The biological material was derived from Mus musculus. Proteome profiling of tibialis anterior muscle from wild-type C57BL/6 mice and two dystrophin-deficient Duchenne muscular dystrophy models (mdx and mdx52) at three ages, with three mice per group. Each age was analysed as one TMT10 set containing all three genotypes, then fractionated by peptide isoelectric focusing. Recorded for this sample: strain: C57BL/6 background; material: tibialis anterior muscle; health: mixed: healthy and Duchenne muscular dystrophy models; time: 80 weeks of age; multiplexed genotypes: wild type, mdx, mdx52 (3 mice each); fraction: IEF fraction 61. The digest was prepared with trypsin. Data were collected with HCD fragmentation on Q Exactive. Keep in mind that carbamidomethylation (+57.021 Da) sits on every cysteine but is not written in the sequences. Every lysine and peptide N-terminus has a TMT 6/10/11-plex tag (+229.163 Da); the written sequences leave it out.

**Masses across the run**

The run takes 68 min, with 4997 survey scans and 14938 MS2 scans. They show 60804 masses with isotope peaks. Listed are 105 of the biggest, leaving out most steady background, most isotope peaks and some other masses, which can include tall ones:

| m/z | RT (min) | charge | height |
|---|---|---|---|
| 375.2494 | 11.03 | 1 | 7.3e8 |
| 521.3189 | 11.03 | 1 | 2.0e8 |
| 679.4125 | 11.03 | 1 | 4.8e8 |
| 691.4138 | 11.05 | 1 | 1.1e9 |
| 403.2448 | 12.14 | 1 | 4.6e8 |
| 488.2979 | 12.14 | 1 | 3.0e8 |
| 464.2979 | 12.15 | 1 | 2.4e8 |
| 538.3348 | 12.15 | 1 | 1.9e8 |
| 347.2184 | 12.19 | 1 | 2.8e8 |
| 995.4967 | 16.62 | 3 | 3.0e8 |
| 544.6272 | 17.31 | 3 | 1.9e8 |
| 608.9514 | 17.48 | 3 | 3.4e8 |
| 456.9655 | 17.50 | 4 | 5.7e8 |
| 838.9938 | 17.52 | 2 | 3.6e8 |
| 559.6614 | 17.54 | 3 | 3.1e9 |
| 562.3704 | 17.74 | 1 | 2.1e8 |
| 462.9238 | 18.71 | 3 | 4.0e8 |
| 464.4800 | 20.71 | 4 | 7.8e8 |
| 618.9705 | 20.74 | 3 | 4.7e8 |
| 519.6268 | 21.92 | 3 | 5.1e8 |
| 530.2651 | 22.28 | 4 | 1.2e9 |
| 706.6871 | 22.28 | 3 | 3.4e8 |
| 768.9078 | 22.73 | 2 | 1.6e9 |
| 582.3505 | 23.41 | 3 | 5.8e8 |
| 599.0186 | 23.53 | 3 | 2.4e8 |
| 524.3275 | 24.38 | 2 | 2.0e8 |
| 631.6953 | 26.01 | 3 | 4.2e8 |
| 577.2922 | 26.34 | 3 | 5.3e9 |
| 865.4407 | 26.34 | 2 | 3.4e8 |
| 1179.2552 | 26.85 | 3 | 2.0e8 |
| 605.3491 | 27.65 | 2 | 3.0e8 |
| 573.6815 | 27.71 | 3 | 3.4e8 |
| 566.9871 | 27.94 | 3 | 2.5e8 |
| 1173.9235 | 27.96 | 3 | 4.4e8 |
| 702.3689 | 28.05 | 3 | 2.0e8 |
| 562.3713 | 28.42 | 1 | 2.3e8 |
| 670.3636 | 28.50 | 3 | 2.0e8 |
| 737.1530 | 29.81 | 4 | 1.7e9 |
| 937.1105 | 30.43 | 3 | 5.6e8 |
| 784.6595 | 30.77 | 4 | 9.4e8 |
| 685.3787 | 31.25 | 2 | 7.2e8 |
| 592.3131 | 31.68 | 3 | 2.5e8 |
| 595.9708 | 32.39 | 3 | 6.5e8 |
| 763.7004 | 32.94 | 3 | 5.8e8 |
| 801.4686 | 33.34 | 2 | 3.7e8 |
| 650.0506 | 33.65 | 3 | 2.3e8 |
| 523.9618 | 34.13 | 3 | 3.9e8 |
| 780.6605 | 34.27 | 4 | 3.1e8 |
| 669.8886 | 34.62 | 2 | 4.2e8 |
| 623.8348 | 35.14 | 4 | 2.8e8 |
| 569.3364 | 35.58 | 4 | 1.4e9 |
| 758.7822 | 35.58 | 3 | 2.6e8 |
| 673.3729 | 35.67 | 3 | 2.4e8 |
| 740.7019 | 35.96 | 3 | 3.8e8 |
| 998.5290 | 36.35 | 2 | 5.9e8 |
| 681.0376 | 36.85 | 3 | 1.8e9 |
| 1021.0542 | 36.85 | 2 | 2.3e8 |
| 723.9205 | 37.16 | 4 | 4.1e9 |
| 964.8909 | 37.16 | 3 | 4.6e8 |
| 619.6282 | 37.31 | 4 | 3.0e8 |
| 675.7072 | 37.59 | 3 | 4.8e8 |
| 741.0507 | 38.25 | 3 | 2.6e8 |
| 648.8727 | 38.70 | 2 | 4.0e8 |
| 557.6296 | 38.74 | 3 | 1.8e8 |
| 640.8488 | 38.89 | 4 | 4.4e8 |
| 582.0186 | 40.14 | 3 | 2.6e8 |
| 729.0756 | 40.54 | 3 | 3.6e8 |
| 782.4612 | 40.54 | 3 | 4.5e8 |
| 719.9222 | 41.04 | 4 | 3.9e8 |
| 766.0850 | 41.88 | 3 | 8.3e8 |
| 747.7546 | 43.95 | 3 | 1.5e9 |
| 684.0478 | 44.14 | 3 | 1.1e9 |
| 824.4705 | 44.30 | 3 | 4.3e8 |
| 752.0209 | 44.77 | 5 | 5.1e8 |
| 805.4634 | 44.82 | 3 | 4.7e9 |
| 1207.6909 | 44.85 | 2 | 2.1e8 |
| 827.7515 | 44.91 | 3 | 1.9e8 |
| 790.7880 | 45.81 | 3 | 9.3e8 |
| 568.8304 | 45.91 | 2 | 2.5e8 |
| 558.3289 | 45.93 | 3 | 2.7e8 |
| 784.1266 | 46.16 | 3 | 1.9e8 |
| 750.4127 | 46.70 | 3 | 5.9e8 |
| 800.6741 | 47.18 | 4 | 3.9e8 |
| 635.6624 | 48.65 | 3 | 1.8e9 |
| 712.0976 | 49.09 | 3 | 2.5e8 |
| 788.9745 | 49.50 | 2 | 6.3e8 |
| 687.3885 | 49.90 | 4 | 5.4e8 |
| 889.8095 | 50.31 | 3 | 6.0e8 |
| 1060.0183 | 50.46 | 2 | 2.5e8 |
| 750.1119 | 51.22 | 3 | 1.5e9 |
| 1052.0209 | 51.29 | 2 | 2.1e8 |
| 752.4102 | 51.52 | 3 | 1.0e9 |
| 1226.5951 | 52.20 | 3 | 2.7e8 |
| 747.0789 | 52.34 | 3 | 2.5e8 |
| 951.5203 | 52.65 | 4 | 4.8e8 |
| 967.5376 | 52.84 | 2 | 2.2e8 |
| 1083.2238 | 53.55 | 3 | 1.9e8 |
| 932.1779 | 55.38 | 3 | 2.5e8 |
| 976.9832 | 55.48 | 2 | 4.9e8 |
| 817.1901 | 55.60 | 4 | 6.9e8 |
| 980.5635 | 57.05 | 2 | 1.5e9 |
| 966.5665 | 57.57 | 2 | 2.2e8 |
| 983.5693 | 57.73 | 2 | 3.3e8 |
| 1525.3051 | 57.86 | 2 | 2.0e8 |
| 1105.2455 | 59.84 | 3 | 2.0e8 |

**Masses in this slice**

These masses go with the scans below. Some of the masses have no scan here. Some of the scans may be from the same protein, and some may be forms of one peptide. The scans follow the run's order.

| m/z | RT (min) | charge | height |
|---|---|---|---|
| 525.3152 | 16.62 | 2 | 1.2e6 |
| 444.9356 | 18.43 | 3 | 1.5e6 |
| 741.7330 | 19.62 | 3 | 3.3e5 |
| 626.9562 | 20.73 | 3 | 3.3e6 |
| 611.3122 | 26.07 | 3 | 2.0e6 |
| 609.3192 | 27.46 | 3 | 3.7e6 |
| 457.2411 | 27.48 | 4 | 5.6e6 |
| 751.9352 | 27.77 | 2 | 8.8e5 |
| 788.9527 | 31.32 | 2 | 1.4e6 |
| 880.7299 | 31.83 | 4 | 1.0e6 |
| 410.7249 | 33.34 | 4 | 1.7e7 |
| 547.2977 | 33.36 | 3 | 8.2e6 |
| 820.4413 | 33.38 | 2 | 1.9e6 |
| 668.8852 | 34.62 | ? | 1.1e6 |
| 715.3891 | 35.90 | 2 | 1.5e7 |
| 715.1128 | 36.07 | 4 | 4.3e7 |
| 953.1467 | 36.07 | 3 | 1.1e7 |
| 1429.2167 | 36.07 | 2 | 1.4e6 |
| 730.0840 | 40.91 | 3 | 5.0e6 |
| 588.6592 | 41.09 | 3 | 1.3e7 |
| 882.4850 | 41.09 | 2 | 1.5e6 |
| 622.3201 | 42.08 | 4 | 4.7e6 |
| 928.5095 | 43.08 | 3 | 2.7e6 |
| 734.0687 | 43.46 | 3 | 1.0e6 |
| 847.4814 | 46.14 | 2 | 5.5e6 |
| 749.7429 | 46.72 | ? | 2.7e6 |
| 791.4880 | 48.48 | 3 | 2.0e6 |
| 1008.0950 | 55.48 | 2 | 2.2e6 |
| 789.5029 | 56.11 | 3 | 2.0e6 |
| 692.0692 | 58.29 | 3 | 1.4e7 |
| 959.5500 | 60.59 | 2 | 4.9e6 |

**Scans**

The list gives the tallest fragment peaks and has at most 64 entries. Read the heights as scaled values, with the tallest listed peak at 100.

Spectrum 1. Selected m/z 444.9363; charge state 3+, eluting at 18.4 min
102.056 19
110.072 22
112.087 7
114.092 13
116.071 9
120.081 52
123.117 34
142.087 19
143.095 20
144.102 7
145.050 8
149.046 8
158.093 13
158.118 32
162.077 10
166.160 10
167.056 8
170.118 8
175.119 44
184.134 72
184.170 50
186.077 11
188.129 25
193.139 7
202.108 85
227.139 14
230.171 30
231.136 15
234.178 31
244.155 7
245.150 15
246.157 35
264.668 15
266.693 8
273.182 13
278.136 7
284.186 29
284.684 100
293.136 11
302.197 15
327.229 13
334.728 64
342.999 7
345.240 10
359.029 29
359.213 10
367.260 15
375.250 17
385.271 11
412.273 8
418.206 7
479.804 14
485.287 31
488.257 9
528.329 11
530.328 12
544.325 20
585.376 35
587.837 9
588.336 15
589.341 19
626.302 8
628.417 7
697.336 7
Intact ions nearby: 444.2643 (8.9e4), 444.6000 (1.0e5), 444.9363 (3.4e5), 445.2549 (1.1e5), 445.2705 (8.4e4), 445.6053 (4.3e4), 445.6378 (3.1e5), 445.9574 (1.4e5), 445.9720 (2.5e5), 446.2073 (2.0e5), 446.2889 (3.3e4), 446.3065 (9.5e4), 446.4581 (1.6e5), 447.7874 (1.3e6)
Labelled peaks: nothing assigned
Possible identities: none found

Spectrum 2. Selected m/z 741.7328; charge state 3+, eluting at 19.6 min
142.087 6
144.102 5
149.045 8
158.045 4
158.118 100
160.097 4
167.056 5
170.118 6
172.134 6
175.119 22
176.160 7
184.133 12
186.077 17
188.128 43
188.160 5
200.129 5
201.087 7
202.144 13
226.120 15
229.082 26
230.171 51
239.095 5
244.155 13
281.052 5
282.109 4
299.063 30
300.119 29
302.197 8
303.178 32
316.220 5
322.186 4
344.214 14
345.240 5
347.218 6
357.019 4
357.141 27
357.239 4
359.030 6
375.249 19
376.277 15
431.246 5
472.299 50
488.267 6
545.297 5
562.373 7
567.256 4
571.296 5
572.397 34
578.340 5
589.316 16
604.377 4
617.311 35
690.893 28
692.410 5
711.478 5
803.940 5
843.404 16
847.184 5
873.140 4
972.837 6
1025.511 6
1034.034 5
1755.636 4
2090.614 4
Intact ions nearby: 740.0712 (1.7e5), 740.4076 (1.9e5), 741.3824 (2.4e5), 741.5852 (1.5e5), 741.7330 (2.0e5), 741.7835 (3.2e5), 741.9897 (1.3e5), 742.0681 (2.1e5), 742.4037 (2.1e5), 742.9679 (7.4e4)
Labelled peaks: y1 376.277, y3 572.397, y6++ 472.299, y8++ 578.340, y10++ 690.893, y12++ 803.940, b1 344.214, b2 431.246, b3 488.267, b4 617.311, b6 843.404, y4-NH3 711.478, a1 316.220, a4 589.316, internal PDS-H2O 282.109, internal PDS 300.119, cleaved tag 230.171
Possible identities:
1. NSGEPEPQPDSQRPVK	0.99
Protein: PHD finger protein 3 (Phf3, B2RQG2)

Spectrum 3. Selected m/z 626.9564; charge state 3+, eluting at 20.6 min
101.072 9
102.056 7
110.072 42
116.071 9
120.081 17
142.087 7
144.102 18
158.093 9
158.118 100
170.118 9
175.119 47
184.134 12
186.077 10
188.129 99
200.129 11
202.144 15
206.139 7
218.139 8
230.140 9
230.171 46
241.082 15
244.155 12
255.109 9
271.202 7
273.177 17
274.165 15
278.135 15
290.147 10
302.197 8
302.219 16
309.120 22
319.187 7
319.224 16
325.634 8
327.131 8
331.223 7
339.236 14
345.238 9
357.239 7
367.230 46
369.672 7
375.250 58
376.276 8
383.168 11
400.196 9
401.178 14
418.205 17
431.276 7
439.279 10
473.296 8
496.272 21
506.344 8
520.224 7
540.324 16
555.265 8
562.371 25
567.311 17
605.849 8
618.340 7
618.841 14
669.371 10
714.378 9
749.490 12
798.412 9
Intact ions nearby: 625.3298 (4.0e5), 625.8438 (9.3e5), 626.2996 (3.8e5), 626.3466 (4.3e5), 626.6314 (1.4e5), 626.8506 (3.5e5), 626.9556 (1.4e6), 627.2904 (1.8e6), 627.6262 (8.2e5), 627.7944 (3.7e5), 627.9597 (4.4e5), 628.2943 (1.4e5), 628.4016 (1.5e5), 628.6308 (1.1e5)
Labelled peaks: nothing assigned
Possible identities: no confident match

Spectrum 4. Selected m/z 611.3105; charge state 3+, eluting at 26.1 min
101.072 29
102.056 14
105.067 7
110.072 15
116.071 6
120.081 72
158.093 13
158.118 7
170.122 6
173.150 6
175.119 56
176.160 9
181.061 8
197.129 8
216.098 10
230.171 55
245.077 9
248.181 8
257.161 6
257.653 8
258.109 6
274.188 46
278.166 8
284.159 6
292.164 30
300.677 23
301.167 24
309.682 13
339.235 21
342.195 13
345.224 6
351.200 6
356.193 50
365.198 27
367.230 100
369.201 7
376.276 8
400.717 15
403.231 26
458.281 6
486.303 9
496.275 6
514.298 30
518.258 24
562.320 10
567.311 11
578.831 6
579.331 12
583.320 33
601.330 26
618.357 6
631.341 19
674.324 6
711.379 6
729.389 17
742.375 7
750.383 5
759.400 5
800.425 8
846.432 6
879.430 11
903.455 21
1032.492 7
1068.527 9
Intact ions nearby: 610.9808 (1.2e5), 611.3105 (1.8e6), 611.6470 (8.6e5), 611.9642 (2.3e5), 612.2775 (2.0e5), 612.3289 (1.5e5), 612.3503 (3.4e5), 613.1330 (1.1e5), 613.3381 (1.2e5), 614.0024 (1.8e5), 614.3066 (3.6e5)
Labelled peaks: y1 175.119, y2 274.188, y3 403.231, y4 518.258, y5 631.341, y6 759.400, y7 846.432, y8 903.455, y9 1032.492, b1 367.230, b2 514.298, b2++ 257.653, b3 601.330, b3++ 301.167, b4 729.389, b4++ 365.198, b5 800.425, b5++ 400.717, y1-NH3 158.093, y2-NH3 257.161, y6-NH3 742.375, b3-H2O 583.320, b3-H2O++ 292.164, b4-H2O 711.379, b4-H2O++ 356.193, a1 339.235, a2 486.303, internal SQ 216.098, internal DE 245.077, internal AEG 258.109, imm. Q 101.072, imm. E 102.056, imm. H 110.072, imm. F 120.081, cleaved tag 230.171
Possible identities:
1. HFSQAEGSQLDEVR	0.99
Protein: E3 ubiquitin-protein transferase MAEA (Maea, Q4VC33)

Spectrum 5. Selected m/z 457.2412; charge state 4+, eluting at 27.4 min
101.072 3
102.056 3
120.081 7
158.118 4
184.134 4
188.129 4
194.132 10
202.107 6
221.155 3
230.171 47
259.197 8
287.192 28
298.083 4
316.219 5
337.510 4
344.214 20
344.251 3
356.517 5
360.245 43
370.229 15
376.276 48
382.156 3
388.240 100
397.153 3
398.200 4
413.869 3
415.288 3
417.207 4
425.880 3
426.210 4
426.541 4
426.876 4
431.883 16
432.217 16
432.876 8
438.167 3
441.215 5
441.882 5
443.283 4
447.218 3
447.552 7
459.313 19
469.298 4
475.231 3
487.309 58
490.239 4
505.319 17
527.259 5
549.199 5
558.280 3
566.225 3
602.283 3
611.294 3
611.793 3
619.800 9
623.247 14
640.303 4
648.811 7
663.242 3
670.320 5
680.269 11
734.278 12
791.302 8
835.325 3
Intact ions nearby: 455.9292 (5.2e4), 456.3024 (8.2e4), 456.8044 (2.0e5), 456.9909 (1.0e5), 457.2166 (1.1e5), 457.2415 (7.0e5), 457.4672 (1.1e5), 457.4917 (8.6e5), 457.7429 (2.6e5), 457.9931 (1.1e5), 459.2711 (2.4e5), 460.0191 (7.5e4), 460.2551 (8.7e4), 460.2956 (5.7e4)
Labelled peaks: y1 376.276, y2 505.319, y7++ 527.259, y9++ 619.800, y10++ 670.320, b1 287.192, b2 388.240, b3 487.309, b2-H2O 370.229, b3-H2O 469.298, a1 259.197, a2 360.245, a3 459.313, imm. Q 101.072, imm. E 102.056, cleaved tag 230.171
Possible identities:
1. GTVTGQVQGPEEK, carrying a calcium ion in place of two protons (+37.947 Da) at an undetermined site	0.90
Protein: Acylphosphatase-2 (Acyp2, P56375)

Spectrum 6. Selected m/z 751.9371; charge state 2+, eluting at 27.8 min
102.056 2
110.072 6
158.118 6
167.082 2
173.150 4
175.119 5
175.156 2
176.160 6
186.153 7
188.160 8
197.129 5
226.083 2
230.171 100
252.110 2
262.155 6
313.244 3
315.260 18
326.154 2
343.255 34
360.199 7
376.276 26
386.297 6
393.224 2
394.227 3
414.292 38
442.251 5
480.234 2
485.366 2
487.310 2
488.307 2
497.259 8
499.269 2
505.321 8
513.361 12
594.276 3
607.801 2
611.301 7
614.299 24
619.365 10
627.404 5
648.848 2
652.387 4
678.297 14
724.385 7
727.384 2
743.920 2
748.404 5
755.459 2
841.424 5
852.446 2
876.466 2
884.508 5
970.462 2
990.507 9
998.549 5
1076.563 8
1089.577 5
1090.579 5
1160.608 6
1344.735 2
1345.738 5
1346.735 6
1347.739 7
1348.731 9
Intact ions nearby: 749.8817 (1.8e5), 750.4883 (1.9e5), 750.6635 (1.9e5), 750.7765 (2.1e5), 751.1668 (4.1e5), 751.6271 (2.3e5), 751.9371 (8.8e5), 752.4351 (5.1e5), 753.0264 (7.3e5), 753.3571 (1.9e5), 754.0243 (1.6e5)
Labelled peaks: y1 376.276, y2 505.321, y3 619.365, y4 748.404, y5 876.466, y6 990.507, y7 1089.577, y8 1160.608, b1 343.255, b2 414.292, b3 513.361, b4 627.404, b5 755.459, b6 884.508, b7 998.549, y2-H2O 487.310, a1 315.260, a2 386.297, a3 485.366, imm. E 102.056, cleaved tag 230.171, y7 isotope 1090.579
Possible identities:
1. LAVNQENEK	0.99
Protein: Alpha-actinin-3 (Actn3, O88990)

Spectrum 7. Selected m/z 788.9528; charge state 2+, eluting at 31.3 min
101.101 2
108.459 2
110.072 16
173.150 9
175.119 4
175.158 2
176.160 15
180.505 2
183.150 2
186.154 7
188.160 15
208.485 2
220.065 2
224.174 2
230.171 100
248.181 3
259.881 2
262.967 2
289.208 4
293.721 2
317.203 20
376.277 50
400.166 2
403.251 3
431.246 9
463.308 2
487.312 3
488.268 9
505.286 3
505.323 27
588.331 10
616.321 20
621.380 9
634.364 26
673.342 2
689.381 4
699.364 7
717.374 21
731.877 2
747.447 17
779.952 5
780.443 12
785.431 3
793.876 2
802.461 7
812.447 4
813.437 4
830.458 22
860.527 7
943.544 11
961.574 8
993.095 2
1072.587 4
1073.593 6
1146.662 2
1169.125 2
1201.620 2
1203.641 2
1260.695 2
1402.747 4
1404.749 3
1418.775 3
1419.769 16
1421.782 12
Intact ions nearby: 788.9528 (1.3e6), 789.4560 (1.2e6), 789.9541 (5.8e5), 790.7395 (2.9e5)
Labelled peaks: y1 376.277, y2 505.323, y3 634.364, y4 747.447, y5 860.527, y6 961.574, y8 1146.662, y9 1260.695, b1 317.203, b2 431.246, b3 488.268, b4 616.321, b5 717.374, b6 830.458, b7 943.544, b8 1072.587, b9 1201.620, y2-H2O 487.312, b5-H2O 699.364, b6-H2O 812.447, b6-NH3 813.437, a1 289.208, a2 403.251, a4 588.331, a5 689.381, a6 802.461, precursor-H2O++ 779.952, precursor-NH3++ 780.443, cleaved tag 230.171
Possible identities:
1. SNGQTIIEEK	0.99
Protein: Rho guanine nucleotide exchange factor 6 (Arhgef6, Q8K4I3)

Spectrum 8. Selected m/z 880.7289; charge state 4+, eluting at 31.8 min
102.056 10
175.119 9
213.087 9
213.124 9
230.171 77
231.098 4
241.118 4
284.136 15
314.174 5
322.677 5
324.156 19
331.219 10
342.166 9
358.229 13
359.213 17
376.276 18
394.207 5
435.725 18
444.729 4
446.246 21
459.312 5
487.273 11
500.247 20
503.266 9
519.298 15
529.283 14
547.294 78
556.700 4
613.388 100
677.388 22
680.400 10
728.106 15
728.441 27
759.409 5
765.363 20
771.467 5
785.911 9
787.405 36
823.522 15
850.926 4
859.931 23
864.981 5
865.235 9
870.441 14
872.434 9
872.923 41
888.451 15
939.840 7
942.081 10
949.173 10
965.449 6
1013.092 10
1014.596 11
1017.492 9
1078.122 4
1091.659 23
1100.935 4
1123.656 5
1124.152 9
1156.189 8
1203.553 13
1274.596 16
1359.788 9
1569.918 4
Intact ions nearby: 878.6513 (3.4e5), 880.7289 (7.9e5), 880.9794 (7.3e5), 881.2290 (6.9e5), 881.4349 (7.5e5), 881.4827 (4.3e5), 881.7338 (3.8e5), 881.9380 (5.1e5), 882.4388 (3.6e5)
Labelled peaks: y1 376.276, y4 677.388, y14++ 1123.656, b1 359.213, b2 446.246, b3 547.294, b5 787.405, b6 888.451, b7 1017.492, b9 1203.553, b10 1274.596, b3-H2O 529.283, b6-H2O 870.441, a1 331.219, a3 519.298, a5 759.409, internal TPE[Methyl]-H2O 324.156, internal TPE[Methyl] 342.166, imm. E 102.056, cleaved tag 230.171, y14++ isotope 1124.152
Possible identities:
1. ESTPE[Methyl]TEEGAPTTSEEKKPIP[Oxidation]GMK	0.20
2. ESTPE[Methyl]TEEGAPTTSEEKKPIPGM[Oxidation]K	0.20
The doubt is over which residue is modified.
Protein: Small muscular protein (Smpx, Q9DC77), if the peptide is right

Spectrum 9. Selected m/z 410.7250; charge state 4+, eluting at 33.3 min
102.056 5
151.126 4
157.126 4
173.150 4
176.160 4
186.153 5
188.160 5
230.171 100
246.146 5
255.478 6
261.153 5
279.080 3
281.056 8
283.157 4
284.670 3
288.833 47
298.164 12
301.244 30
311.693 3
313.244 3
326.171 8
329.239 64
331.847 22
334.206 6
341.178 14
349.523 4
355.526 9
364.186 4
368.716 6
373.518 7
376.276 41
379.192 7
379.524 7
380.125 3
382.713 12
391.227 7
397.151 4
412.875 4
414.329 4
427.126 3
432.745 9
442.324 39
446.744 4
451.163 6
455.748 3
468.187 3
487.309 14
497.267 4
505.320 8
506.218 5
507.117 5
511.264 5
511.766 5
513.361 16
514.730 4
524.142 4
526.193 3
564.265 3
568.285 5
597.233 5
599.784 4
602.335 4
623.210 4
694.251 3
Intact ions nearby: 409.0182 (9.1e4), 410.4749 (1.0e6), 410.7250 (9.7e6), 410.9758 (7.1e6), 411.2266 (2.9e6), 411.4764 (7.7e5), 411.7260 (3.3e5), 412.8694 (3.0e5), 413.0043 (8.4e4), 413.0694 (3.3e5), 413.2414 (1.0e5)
Labelled peaks: y1 376.276, y2 505.320, y6++ 514.730, y7++ 564.265, y8++ 599.784, b1 329.239, b2 442.324, b3 513.361, y2-H2O 487.309, y3-NH3 602.335, y6-NH3++ 506.218, a1 301.244, a2 414.329, internal NQE[Cation:Ca]N 524.142, imm. E 102.056, cleaved tag 230.171
Possible identities:
1. VLAVNQENEK + a calcium ion in place of two protons (+37.947 Da) (site open)	0.90
Protein: Alpha-actinin-3 (Actn3, O88990)

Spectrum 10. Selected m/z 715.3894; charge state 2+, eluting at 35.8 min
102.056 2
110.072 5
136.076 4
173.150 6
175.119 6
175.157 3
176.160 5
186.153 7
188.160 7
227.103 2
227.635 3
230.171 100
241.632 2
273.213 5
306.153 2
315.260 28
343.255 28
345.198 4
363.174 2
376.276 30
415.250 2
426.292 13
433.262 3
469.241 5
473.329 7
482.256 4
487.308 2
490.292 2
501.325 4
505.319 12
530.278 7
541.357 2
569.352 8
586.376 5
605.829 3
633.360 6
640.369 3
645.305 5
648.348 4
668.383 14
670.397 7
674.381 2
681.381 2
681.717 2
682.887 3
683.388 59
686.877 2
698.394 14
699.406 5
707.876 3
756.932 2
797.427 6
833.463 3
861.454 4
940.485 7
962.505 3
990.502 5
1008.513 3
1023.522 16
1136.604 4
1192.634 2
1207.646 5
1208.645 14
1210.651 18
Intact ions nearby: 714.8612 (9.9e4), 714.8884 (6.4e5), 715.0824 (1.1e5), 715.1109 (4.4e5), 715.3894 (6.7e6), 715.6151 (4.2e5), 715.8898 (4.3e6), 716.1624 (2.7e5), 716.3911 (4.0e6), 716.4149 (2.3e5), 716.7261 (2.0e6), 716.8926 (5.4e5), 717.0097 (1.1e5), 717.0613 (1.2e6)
Labelled peaks: y1 376.276, y2 505.319, y3 668.383, y4 797.427, y5 940.485, b1 343.255, b2 490.292, y2-H2O 487.308, y6-CH4SO 1023.522, b2-CH4SO 426.292, b3-CH4SO 569.352, b4-CH4SO 698.394, b5-CH4SO 861.454, b6-CH4SO 990.502, a1 315.260, precursor-CH4SO++ 683.388, imm. E 102.056, imm. Y 136.076, cleaved tag 230.171
Possible identities:
1. LM[Oxidation]E[Methyl]EYEK	0.90
Protein: Alpha-actinin-3 (Actn3, O88990)

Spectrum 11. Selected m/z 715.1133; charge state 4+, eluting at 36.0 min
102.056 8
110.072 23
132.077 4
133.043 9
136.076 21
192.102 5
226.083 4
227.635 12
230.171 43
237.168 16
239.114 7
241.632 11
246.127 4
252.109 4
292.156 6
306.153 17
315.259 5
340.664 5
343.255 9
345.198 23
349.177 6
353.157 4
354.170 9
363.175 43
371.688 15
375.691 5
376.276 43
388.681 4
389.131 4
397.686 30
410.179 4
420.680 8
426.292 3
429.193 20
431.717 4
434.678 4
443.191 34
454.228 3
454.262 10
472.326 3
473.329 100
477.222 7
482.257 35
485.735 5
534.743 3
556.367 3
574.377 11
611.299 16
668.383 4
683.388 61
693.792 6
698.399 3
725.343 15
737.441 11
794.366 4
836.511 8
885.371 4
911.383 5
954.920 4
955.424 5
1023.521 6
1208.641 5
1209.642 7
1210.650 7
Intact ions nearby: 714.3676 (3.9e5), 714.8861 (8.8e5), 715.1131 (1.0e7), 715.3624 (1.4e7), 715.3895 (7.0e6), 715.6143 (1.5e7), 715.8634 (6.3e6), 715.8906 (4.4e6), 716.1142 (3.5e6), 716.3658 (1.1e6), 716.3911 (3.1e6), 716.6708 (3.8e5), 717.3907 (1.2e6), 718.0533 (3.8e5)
Labelled peaks: y1 376.276, y2 473.329, y2++ 237.168, y3 574.377, y4 737.441, y5 836.511, b1 345.198, b2 482.257, b2++ 241.632, b3 611.299, b3++ 306.153, b4 725.343, b4++ 363.175, b5 885.371, b5++ 443.191, b10++ 693.792, b15++ 954.920, y3-H2O 556.367, b4-H2O++ 354.170, b5-NH3++ 434.678, a2 454.262, internal TH 239.114, internal HN 252.109, internal THN 353.157, internal SGED 389.131, internal THNG 410.179, imm. E 102.056, imm. H 110.072, imm. C(cam) 133.043, imm. Y 136.076, cleaved tag 230.171, b15++ isotope 955.424
Possible identities:
1. DHENCISGEDITHNGIVYTPK	0.99
Protein: Pregnancy zone protein (Pzp, Q61838)

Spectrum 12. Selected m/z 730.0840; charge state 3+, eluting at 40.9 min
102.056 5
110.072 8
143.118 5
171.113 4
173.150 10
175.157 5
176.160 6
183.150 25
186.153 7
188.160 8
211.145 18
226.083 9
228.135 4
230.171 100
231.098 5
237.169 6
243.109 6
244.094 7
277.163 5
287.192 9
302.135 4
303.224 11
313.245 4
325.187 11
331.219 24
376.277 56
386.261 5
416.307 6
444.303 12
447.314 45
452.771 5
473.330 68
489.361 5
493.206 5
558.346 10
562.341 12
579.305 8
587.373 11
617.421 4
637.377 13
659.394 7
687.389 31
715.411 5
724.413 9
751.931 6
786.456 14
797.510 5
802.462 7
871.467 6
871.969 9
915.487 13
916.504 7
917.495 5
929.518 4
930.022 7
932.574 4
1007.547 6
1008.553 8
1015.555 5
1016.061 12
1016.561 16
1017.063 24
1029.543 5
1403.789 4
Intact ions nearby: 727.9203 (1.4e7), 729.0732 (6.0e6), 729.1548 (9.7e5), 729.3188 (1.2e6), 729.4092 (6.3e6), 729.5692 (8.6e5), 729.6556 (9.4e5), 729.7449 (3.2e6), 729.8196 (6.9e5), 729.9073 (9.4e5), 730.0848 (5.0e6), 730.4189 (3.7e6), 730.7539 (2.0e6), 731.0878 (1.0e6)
Labelled peaks: y1 376.277, y2 447.314, y3 562.341, y6 932.574, y9++ 637.377, y14++ 929.518, b1 331.219, b2 444.303, b3 558.346, b4 687.389, b5 786.456, b7 1029.543, b13++ 871.467, y5-NH3 802.462, a1 303.224, a2 416.307, a4 659.394, precursor-NH3+++ 724.413, imm. E 102.056, cleaved tag 230.171, b13++ isotope 871.969, y14++ isotope 930.022
Possible identities:
1. TINEVENQVLTRDAK	0.99
Protein: Alpha-actinin-3 (Actn3, O88990)

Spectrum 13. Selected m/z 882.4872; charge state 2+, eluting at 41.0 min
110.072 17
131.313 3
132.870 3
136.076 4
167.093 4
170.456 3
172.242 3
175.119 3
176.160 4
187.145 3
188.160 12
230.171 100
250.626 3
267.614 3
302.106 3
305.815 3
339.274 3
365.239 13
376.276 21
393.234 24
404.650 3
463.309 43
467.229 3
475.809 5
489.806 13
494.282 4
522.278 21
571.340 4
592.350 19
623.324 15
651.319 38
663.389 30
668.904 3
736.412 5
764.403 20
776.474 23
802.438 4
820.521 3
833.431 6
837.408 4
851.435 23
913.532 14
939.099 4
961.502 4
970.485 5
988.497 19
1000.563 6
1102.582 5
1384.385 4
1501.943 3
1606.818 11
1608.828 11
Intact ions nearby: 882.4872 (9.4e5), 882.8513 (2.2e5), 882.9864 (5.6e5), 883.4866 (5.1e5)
Labelled peaks: y1 376.276, y2 463.309, y3 592.350, y4 663.389, y5 776.474, y6 913.532, y7 1000.563, b1 393.234, b2 522.278, b3 651.319, b4 764.403, b5 851.435, b6 988.497, b5-H2O 833.431, b6-H2O 970.485, a1 365.239, a2 494.282, a3 623.324, a4 736.412, internal ELSH 467.229, imm. H 110.072, imm. Y 136.076, cleaved tag 230.171
Possible identities:
1. YEELSHLAESK	0.99
Protein: Utrophin (Utrn, E9Q6R7)

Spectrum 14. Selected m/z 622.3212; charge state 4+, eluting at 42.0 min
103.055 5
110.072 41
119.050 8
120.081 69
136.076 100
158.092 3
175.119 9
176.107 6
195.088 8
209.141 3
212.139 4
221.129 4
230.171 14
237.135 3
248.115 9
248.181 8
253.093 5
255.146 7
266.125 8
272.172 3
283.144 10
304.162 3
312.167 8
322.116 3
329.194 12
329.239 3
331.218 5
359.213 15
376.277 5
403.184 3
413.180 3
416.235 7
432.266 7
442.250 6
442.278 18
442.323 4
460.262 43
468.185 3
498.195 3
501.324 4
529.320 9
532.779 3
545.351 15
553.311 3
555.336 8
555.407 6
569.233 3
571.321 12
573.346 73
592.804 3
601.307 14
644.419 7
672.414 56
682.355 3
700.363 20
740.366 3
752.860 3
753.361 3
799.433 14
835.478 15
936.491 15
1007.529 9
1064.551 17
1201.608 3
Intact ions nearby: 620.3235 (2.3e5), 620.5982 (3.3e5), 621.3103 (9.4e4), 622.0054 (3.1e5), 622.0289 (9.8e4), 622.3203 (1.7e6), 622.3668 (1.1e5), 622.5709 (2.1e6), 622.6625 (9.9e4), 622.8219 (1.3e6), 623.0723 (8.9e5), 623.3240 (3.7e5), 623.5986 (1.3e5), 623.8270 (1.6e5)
Labelled peaks: y1 175.119, y2 272.172, y3 329.194, y4 442.278, y5 571.321, y6 700.363, y7 799.433, y8 936.491, y9 1007.529, y10 1064.551, y10++ 532.779, y11 1201.608, y11++ 601.307, y14++ 752.860, b1 359.213, b2 460.262, b3 573.346, b4 672.414, b5 835.478, b11++ 740.366, y1-NH3 158.092, y2-NH3 255.146, y3-NH3 312.167, y5-H2O 553.311, y6-H2O 682.355, b2-H2O 442.250, b3-H2O 555.336, a1 331.218, a2 432.266, a3 545.351, a4 644.419, internal HG 195.088, internal HV-CO 209.141, internal HV 237.135, internal DH 253.093, internal HGA 266.125, internal HGAH 403.184, imm. H 110.072, imm. F 120.081, imm. Y 136.076, cleaved tag 230.171, y14++ isotope 753.361
Possible identities:
1. ETLVYFTSDHGAHVEELGPR	0.99
Protein: Steryl-sulfatase (Sts, P50427)

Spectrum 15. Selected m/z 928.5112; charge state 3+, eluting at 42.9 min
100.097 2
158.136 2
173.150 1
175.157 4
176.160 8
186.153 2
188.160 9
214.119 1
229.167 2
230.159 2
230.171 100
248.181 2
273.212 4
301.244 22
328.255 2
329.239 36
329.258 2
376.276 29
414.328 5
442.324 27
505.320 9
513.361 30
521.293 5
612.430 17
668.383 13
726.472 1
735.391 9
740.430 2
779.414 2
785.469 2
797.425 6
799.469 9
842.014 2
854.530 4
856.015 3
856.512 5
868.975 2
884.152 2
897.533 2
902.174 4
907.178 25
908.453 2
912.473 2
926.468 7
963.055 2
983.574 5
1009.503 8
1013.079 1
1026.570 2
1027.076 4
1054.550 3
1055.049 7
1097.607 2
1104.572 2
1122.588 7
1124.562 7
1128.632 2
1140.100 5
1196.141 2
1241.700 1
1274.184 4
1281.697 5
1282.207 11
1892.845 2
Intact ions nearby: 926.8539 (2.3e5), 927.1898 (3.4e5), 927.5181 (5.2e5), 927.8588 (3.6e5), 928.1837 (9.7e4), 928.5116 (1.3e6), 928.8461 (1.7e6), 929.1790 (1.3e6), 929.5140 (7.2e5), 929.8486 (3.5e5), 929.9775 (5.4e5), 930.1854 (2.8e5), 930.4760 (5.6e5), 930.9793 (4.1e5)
Relative to scan 10, the neutral mass is about 1353.75 Da heavier. Recurring here: that scan's y1, y2, y3 and y4.
Labelled peaks: y1 376.276, y2 505.320, y3 668.383, y4 797.425, y5 926.468, b1 329.239, b2 442.324, b3 513.361, b4 612.430, b5 726.472, b6 854.530, b7 983.574, b8 1097.607, b10++ 799.469, b11++ 856.015, b15++ 1140.100, y4-H2O 779.414, y5-H2O 908.453, y6-CH4SO 1009.503, y7-CH4SO 1122.588, a1 301.244, a2 414.328, precursor-CH4SO+++ 907.178, internal VN 214.119, cleaved tag 230.171, b11++ isotope 856.512
Possible identities:
1. VLAVNQENE[Methyl]KLM[Oxidation]EEYEK	0.90
Protein: Alpha-actinin-3 (Actn3, O88990)

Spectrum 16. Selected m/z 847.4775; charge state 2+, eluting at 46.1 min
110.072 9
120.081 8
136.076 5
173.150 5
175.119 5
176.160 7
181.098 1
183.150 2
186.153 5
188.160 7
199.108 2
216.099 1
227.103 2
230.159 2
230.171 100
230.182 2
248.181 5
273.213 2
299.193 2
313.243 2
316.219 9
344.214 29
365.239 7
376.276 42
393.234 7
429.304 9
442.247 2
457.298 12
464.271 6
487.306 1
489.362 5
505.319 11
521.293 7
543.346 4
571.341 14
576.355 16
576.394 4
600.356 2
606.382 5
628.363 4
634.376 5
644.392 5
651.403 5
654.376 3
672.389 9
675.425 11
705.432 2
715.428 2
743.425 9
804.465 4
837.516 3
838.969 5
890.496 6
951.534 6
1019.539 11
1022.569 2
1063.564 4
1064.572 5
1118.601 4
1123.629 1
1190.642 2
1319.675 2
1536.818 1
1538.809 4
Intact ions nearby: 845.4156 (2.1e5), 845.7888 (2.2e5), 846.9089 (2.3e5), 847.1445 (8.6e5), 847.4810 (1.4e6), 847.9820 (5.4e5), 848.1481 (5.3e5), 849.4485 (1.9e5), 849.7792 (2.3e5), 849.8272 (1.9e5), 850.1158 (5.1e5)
Labelled peaks: y1 376.276, y2 505.319, y3 576.355, y4 675.425, y5 804.465, y6 951.534, y7 1022.569, y8 1123.629, b1 344.214, b2 457.298, b3 571.341, b4 672.389, b5 743.425, b6 890.496, b7 1019.539, b8 1118.601, y2-H2O 487.306, b4-H2O 654.376, a1 316.219, a2 429.304, a3 543.346, a4 644.392, a5 715.428, precursor-NH3++ 838.969, internal NT 216.099, imm. F 120.081, cleaved tag 230.171
Possible identities:
1. NLNTAFEVAEK	0.90
Protein: Alpha-actinin-3 (Actn3, O88990)

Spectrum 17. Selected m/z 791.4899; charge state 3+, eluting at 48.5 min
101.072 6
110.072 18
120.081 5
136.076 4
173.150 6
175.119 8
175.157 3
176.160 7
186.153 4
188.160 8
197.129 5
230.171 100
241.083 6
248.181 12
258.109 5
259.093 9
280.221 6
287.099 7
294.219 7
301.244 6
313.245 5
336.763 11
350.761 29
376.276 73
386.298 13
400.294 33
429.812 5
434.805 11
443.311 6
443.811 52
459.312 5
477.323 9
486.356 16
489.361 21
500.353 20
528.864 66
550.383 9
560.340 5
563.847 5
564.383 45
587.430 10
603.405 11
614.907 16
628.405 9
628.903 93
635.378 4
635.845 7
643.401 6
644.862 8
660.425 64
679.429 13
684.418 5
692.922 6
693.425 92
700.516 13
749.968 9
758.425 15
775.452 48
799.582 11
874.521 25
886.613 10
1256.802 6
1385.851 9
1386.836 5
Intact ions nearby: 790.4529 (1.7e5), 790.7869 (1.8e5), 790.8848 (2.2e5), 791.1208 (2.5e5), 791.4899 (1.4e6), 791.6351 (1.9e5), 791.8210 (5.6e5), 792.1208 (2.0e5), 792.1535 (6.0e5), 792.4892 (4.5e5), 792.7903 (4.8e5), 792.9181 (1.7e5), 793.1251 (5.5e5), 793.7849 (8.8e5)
Labelled peaks: y1 376.276, y2 489.361, y3 603.405, y4 660.425, y5 775.452, y6 874.521, b1 587.430, b1++ 294.219, b2 700.516, b2++ 350.761, b3 799.582, b3++ 400.294, b4 886.613, b4++ 443.811, b5++ 500.353, b6++ 528.864, b7++ 564.383, b8 1256.802, b8++ 628.903, b9 1385.851, b9++ 693.425, b10++ 749.968, y4-NH3 643.401, y5-NH3 758.425, b4-H2O++ 434.805, b9-H2O++ 684.418, internal EE-H2O 241.083, internal GAE 258.109, internal EE 259.093, internal DGN 287.099, cleaved tag 230.171
Possible identities:
1. KLVSIGAEEIVDGNLK	0.90
Protein: Alpha-actinin-3 (Actn3, O88990)

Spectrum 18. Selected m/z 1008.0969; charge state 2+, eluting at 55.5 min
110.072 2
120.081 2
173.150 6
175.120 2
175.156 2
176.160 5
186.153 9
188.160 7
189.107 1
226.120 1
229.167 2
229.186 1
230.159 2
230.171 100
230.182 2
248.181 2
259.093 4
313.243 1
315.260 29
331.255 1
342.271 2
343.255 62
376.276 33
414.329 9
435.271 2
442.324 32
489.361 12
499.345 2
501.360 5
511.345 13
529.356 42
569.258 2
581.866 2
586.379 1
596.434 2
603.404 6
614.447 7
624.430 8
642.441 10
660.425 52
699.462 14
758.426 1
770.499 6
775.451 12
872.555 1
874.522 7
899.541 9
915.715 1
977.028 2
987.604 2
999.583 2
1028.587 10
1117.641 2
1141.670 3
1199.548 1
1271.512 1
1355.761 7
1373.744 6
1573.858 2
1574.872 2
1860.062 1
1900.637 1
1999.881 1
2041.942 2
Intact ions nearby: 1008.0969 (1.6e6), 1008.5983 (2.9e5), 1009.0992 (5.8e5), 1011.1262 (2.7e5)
Against scan 17, this peptide measures about 357.27 Da lighter. Shared peaks include that scan's y1, y2, y3, y4, y5 and y6. Moved by the same mass: that scan's b2 to 343.255 (b1 here), b3 to 442.324 (b2 here), b4 to 529.356 (b3 here), b8 to 899.541 (b7 here), b9 to 1028.587 (b8 here).
Labelled peaks: y1 376.276, y2 489.361, y3 603.404, y4 660.425, y5 775.451, y6 874.522, y7 987.604, y11 1373.744, y13 1573.858, b1 343.255, b2 442.324, b3 529.356, b4 642.441, b5 699.462, b6 770.499, b7 899.541, b8 1028.587, b9 1141.670, b11 1355.761, y3-NH3 586.379, y5-NH3 758.426, b3-H2O 511.345, b4-H2O 624.430, a1 315.260, a2 414.329, a3 501.360, a4 614.447, precursor-NH3++ 999.583, internal EE 259.093, cleaved tag 230.171, y13 isotope 1574.872
Possible identities:
1. LVSIGAEEIVDGNLK	0.99
Protein: Alpha-actinin-3 (Actn3, O88990)

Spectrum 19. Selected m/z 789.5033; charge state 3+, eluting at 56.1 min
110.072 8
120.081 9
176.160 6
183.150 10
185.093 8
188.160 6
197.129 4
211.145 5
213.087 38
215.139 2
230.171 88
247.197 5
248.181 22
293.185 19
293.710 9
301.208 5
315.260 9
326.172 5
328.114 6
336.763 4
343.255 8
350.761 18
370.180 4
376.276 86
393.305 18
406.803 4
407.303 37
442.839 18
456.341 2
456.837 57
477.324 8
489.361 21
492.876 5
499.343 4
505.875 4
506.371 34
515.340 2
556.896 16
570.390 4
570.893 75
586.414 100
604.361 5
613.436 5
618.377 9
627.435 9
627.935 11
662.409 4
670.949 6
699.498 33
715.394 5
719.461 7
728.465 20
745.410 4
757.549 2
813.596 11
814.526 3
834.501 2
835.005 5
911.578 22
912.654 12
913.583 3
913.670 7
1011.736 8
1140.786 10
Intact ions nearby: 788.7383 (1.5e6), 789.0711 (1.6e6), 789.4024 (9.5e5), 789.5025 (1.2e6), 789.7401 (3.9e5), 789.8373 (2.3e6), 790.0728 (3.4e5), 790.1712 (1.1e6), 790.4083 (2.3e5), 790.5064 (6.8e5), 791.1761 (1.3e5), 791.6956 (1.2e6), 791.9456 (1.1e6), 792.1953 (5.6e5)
Labelled peaks: y1 376.276, y2 489.361, y3 586.414, y3++ 293.710, y4 699.498, y5 814.526, y6 911.578, b1 343.255, b2++ 350.761, b3 813.596, b3++ 407.303, b4++ 456.837, b5 1011.736, b5++ 506.371, b6 1140.786, b6++ 570.893, b7++ 627.435, b8++ 670.949, b9++ 728.465, b11++ 834.501, b9-H2O++ 719.461, a1 315.260, internal LP-CO 183.150, internal DP-CO 185.093, internal LP 211.145, internal DP 213.087, internal PDL 326.172, internal DPD 328.114, cleaved tag 230.171, b7++ isotope 627.935
Possible identities:
1. IKLVVEISDPDLPLK	0.99
Protein: Myosin-binding protein C, fast-type (Mybpc2, Q5XKE0)

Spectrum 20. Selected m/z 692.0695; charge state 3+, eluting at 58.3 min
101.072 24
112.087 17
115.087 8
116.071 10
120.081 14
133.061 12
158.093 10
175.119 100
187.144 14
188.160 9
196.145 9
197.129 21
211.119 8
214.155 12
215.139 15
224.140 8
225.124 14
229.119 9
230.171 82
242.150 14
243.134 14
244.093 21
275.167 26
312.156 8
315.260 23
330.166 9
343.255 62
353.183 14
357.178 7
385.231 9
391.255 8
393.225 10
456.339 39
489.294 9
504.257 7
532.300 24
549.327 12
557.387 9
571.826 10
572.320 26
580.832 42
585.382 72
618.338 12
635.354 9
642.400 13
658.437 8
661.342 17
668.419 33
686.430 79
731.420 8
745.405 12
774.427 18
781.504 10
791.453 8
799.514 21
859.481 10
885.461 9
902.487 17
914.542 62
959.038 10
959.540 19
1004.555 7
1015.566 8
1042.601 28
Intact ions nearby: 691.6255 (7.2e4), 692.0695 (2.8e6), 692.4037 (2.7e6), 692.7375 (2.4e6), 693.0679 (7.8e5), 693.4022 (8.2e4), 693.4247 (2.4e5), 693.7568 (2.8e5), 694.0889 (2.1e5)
Labelled peaks: y1 175.119, y4 549.327, y4++ 275.167, y6 791.453, y9++ 580.832, y12++ 745.405, b1 343.255, b2 456.339, b3 585.382, b4 686.430, b5 799.514, b6 914.542, b7 1042.601, y1-NH3 158.093, y3-NH3 385.231, y4-NH3 532.300, y5-NH3 661.342, y6-NH3 774.427, y7-NH3 902.487, y8-NH3 1015.566, y9-H2O++ 571.826, y9-NH3++ 572.320, b4-H2O 668.419, b5-H2O 781.504, a1 315.260, a3 557.387, a4 658.437, internal TI-CO 187.144, internal TI-H2O 197.129, internal QL-CO 214.155, internal TI 215.139, internal LE-H2O 225.124, internal ID 229.119, internal QL 242.150, internal LE 243.134, internal DQ 244.093, internal TID-H2O 312.156, internal TID 330.166, internal IDQ 357.178, internal EFAR 504.257, imm. Q 101.072, imm. R-NH3 112.087, imm. F 120.081, cleaved tag 230.171
Possible identities:
1. LLETIDQLQLEFARR	0.99
Protein: Alpha-actinin-3 (Actn3, O88990)

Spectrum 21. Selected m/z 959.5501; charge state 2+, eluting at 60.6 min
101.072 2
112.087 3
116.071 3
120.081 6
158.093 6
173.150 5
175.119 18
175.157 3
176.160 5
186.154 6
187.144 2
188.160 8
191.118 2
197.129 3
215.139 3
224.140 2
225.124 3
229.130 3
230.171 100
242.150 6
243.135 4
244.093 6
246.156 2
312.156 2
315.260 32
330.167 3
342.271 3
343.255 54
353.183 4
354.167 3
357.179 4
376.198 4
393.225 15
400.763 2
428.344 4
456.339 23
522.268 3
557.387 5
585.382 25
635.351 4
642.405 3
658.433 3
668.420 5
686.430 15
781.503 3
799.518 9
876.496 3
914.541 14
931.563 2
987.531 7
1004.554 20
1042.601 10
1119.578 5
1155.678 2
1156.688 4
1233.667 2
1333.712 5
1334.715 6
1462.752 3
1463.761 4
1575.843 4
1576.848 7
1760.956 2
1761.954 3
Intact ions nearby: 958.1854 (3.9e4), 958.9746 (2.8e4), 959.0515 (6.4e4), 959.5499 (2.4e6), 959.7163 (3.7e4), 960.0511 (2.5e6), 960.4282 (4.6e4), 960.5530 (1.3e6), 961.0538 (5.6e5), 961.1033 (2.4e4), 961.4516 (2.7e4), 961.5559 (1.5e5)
Against scan 20, the neutral mass is about 156.10 Da lighter. Recurring here: that scan's b1, b2, b3, b4, b5, b6, b7 and y1. Shifted by that mass: scan 20's y4 to 393.225 (y3 here), y6 to 635.351 (y5 here).
Labelled peaks: y1 175.119, y2 246.156, y3 393.225, y4 522.268, y5 635.351, y7 876.496, y8 1004.554, y9 1119.578, y11 1333.712, y12 1462.752, y13 1575.843, b1 343.255, b2 456.339, b3 585.382, b4 686.430, b5 799.518, b6 914.541, b7 1042.601, b8 1155.678, y1-NH3 158.093, y2-NH3 229.130, y3-NH3 376.198, y8-NH3 987.531, b4-H2O 668.420, b5-H2O 781.503, a1 315.260, a2 428.344, a3 557.387, a4 658.433, internal TI-CO 187.144, internal TI-H2O 197.129, internal TI 215.139, internal LE-H2O 225.124, internal QL 242.150, internal LE 243.135, internal DQ 244.093, internal TID-H2O 312.156, internal TID 330.167, internal IDQ 357.179, imm. Q 101.072, imm. R-NH3 112.087, imm. F 120.081, cleaved tag 230.171, y11 isotope 1334.715, y12 isotope 1463.761, y13 isotope 1576.848
Possible identities:
1. LLETIDQLQLEFAR	0.99
Protein: Alpha-actinin-3 (Actn3, O88990)

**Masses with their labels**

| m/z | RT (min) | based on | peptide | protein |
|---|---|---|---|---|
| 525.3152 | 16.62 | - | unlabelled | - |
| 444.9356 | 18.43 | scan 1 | unlabelled | - |
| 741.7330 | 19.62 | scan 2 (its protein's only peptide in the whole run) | NSGEPEPQPDSQRPVK | Phf3 (rests on one peptide) |
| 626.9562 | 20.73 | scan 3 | unlabelled | - |
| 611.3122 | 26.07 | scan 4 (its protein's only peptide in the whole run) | HFSQAEGSQLDEVR | Maea (rests on one peptide) |
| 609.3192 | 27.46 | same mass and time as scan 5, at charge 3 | GTVTGQVQGPEEK and a calcium ion in place of two protons (+37.947 Da), position not fixed by the fragments | Acyp2 |
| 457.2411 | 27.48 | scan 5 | GTVTGQVQGPEEK, carrying a calcium ion in place of two protons (+37.947 Da) at an undetermined site | Acyp2 |
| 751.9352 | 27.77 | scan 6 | LAVNQENEK | Actn3 |
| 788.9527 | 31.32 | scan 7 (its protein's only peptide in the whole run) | SNGQTIIEEK | Arhgef6 (rests on one peptide) |
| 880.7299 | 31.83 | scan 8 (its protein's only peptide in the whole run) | ESTPE[Methyl]TEEGAPTTSEEKKPIP[Oxidation]GMK (only a guess) | Smpx, if the peptide is right (rests on one peptide) |
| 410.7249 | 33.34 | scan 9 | VLAVNQENEK with a calcium ion in place of two protons (+37.947 Da); the site is not settled | Actn3 |
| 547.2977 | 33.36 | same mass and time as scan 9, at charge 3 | VLAVNQENEK with a calcium ion in place of two protons (+37.947 Da); the site is not settled | Actn3 |
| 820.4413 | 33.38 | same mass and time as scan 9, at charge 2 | VLAVNQENEK and a calcium ion in place of two protons (+37.947 Da), position not fixed by the fragments | Actn3 |
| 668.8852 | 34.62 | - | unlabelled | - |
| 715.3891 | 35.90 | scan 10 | LM[Oxidation]E[Methyl]EYEK | Actn3 |
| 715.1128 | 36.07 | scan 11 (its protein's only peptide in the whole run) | DHENCISGEDITHNGIVYTPK | Pzp (rests on one peptide) |
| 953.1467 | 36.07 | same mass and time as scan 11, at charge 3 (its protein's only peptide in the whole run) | DHENCISGEDITHNGIVYTPK | Pzp (rests on one peptide) |
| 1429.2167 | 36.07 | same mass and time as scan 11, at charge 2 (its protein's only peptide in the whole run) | DHENCISGEDITHNGIVYTPK | Pzp (rests on one peptide) |
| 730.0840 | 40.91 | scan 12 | TINEVENQVLTRDAK | Actn3 |
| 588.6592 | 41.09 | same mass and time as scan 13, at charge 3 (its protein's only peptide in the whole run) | YEELSHLAESK | Utrn (rests on one peptide) |
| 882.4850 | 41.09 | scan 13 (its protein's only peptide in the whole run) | YEELSHLAESK | Utrn (rests on one peptide) |
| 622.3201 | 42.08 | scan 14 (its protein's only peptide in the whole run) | ETLVYFTSDHGAHVEELGPR | Sts (rests on one peptide) |
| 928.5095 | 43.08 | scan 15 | VLAVNQENE[Methyl]KLM[Oxidation]EEYEK | Actn3 |
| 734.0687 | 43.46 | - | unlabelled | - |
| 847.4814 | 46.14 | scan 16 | NLNTAFEVAEK | Actn3 |
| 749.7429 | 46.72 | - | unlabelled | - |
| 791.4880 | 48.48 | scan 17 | KLVSIGAEEIVDGNLK | Actn3 |
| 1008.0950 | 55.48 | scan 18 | LVSIGAEEIVDGNLK | Actn3 |
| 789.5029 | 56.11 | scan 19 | IKLVVEISDPDLPLK | Mybpc2 |
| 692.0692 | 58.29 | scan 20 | LLETIDQLQLEFARR | Actn3 |
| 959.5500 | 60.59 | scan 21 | LLETIDQLQLEFAR | Actn3 |

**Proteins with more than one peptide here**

- Scans 6, 9, 10, 12, 15, 16, 17, 18, 20 and 21: 10 peptides of Alpha-actinin-3 (Actn3, O88990). These scans cover residues 119-134, 217-227, 278-294, 516-530 and 740-754 of its 900 residues.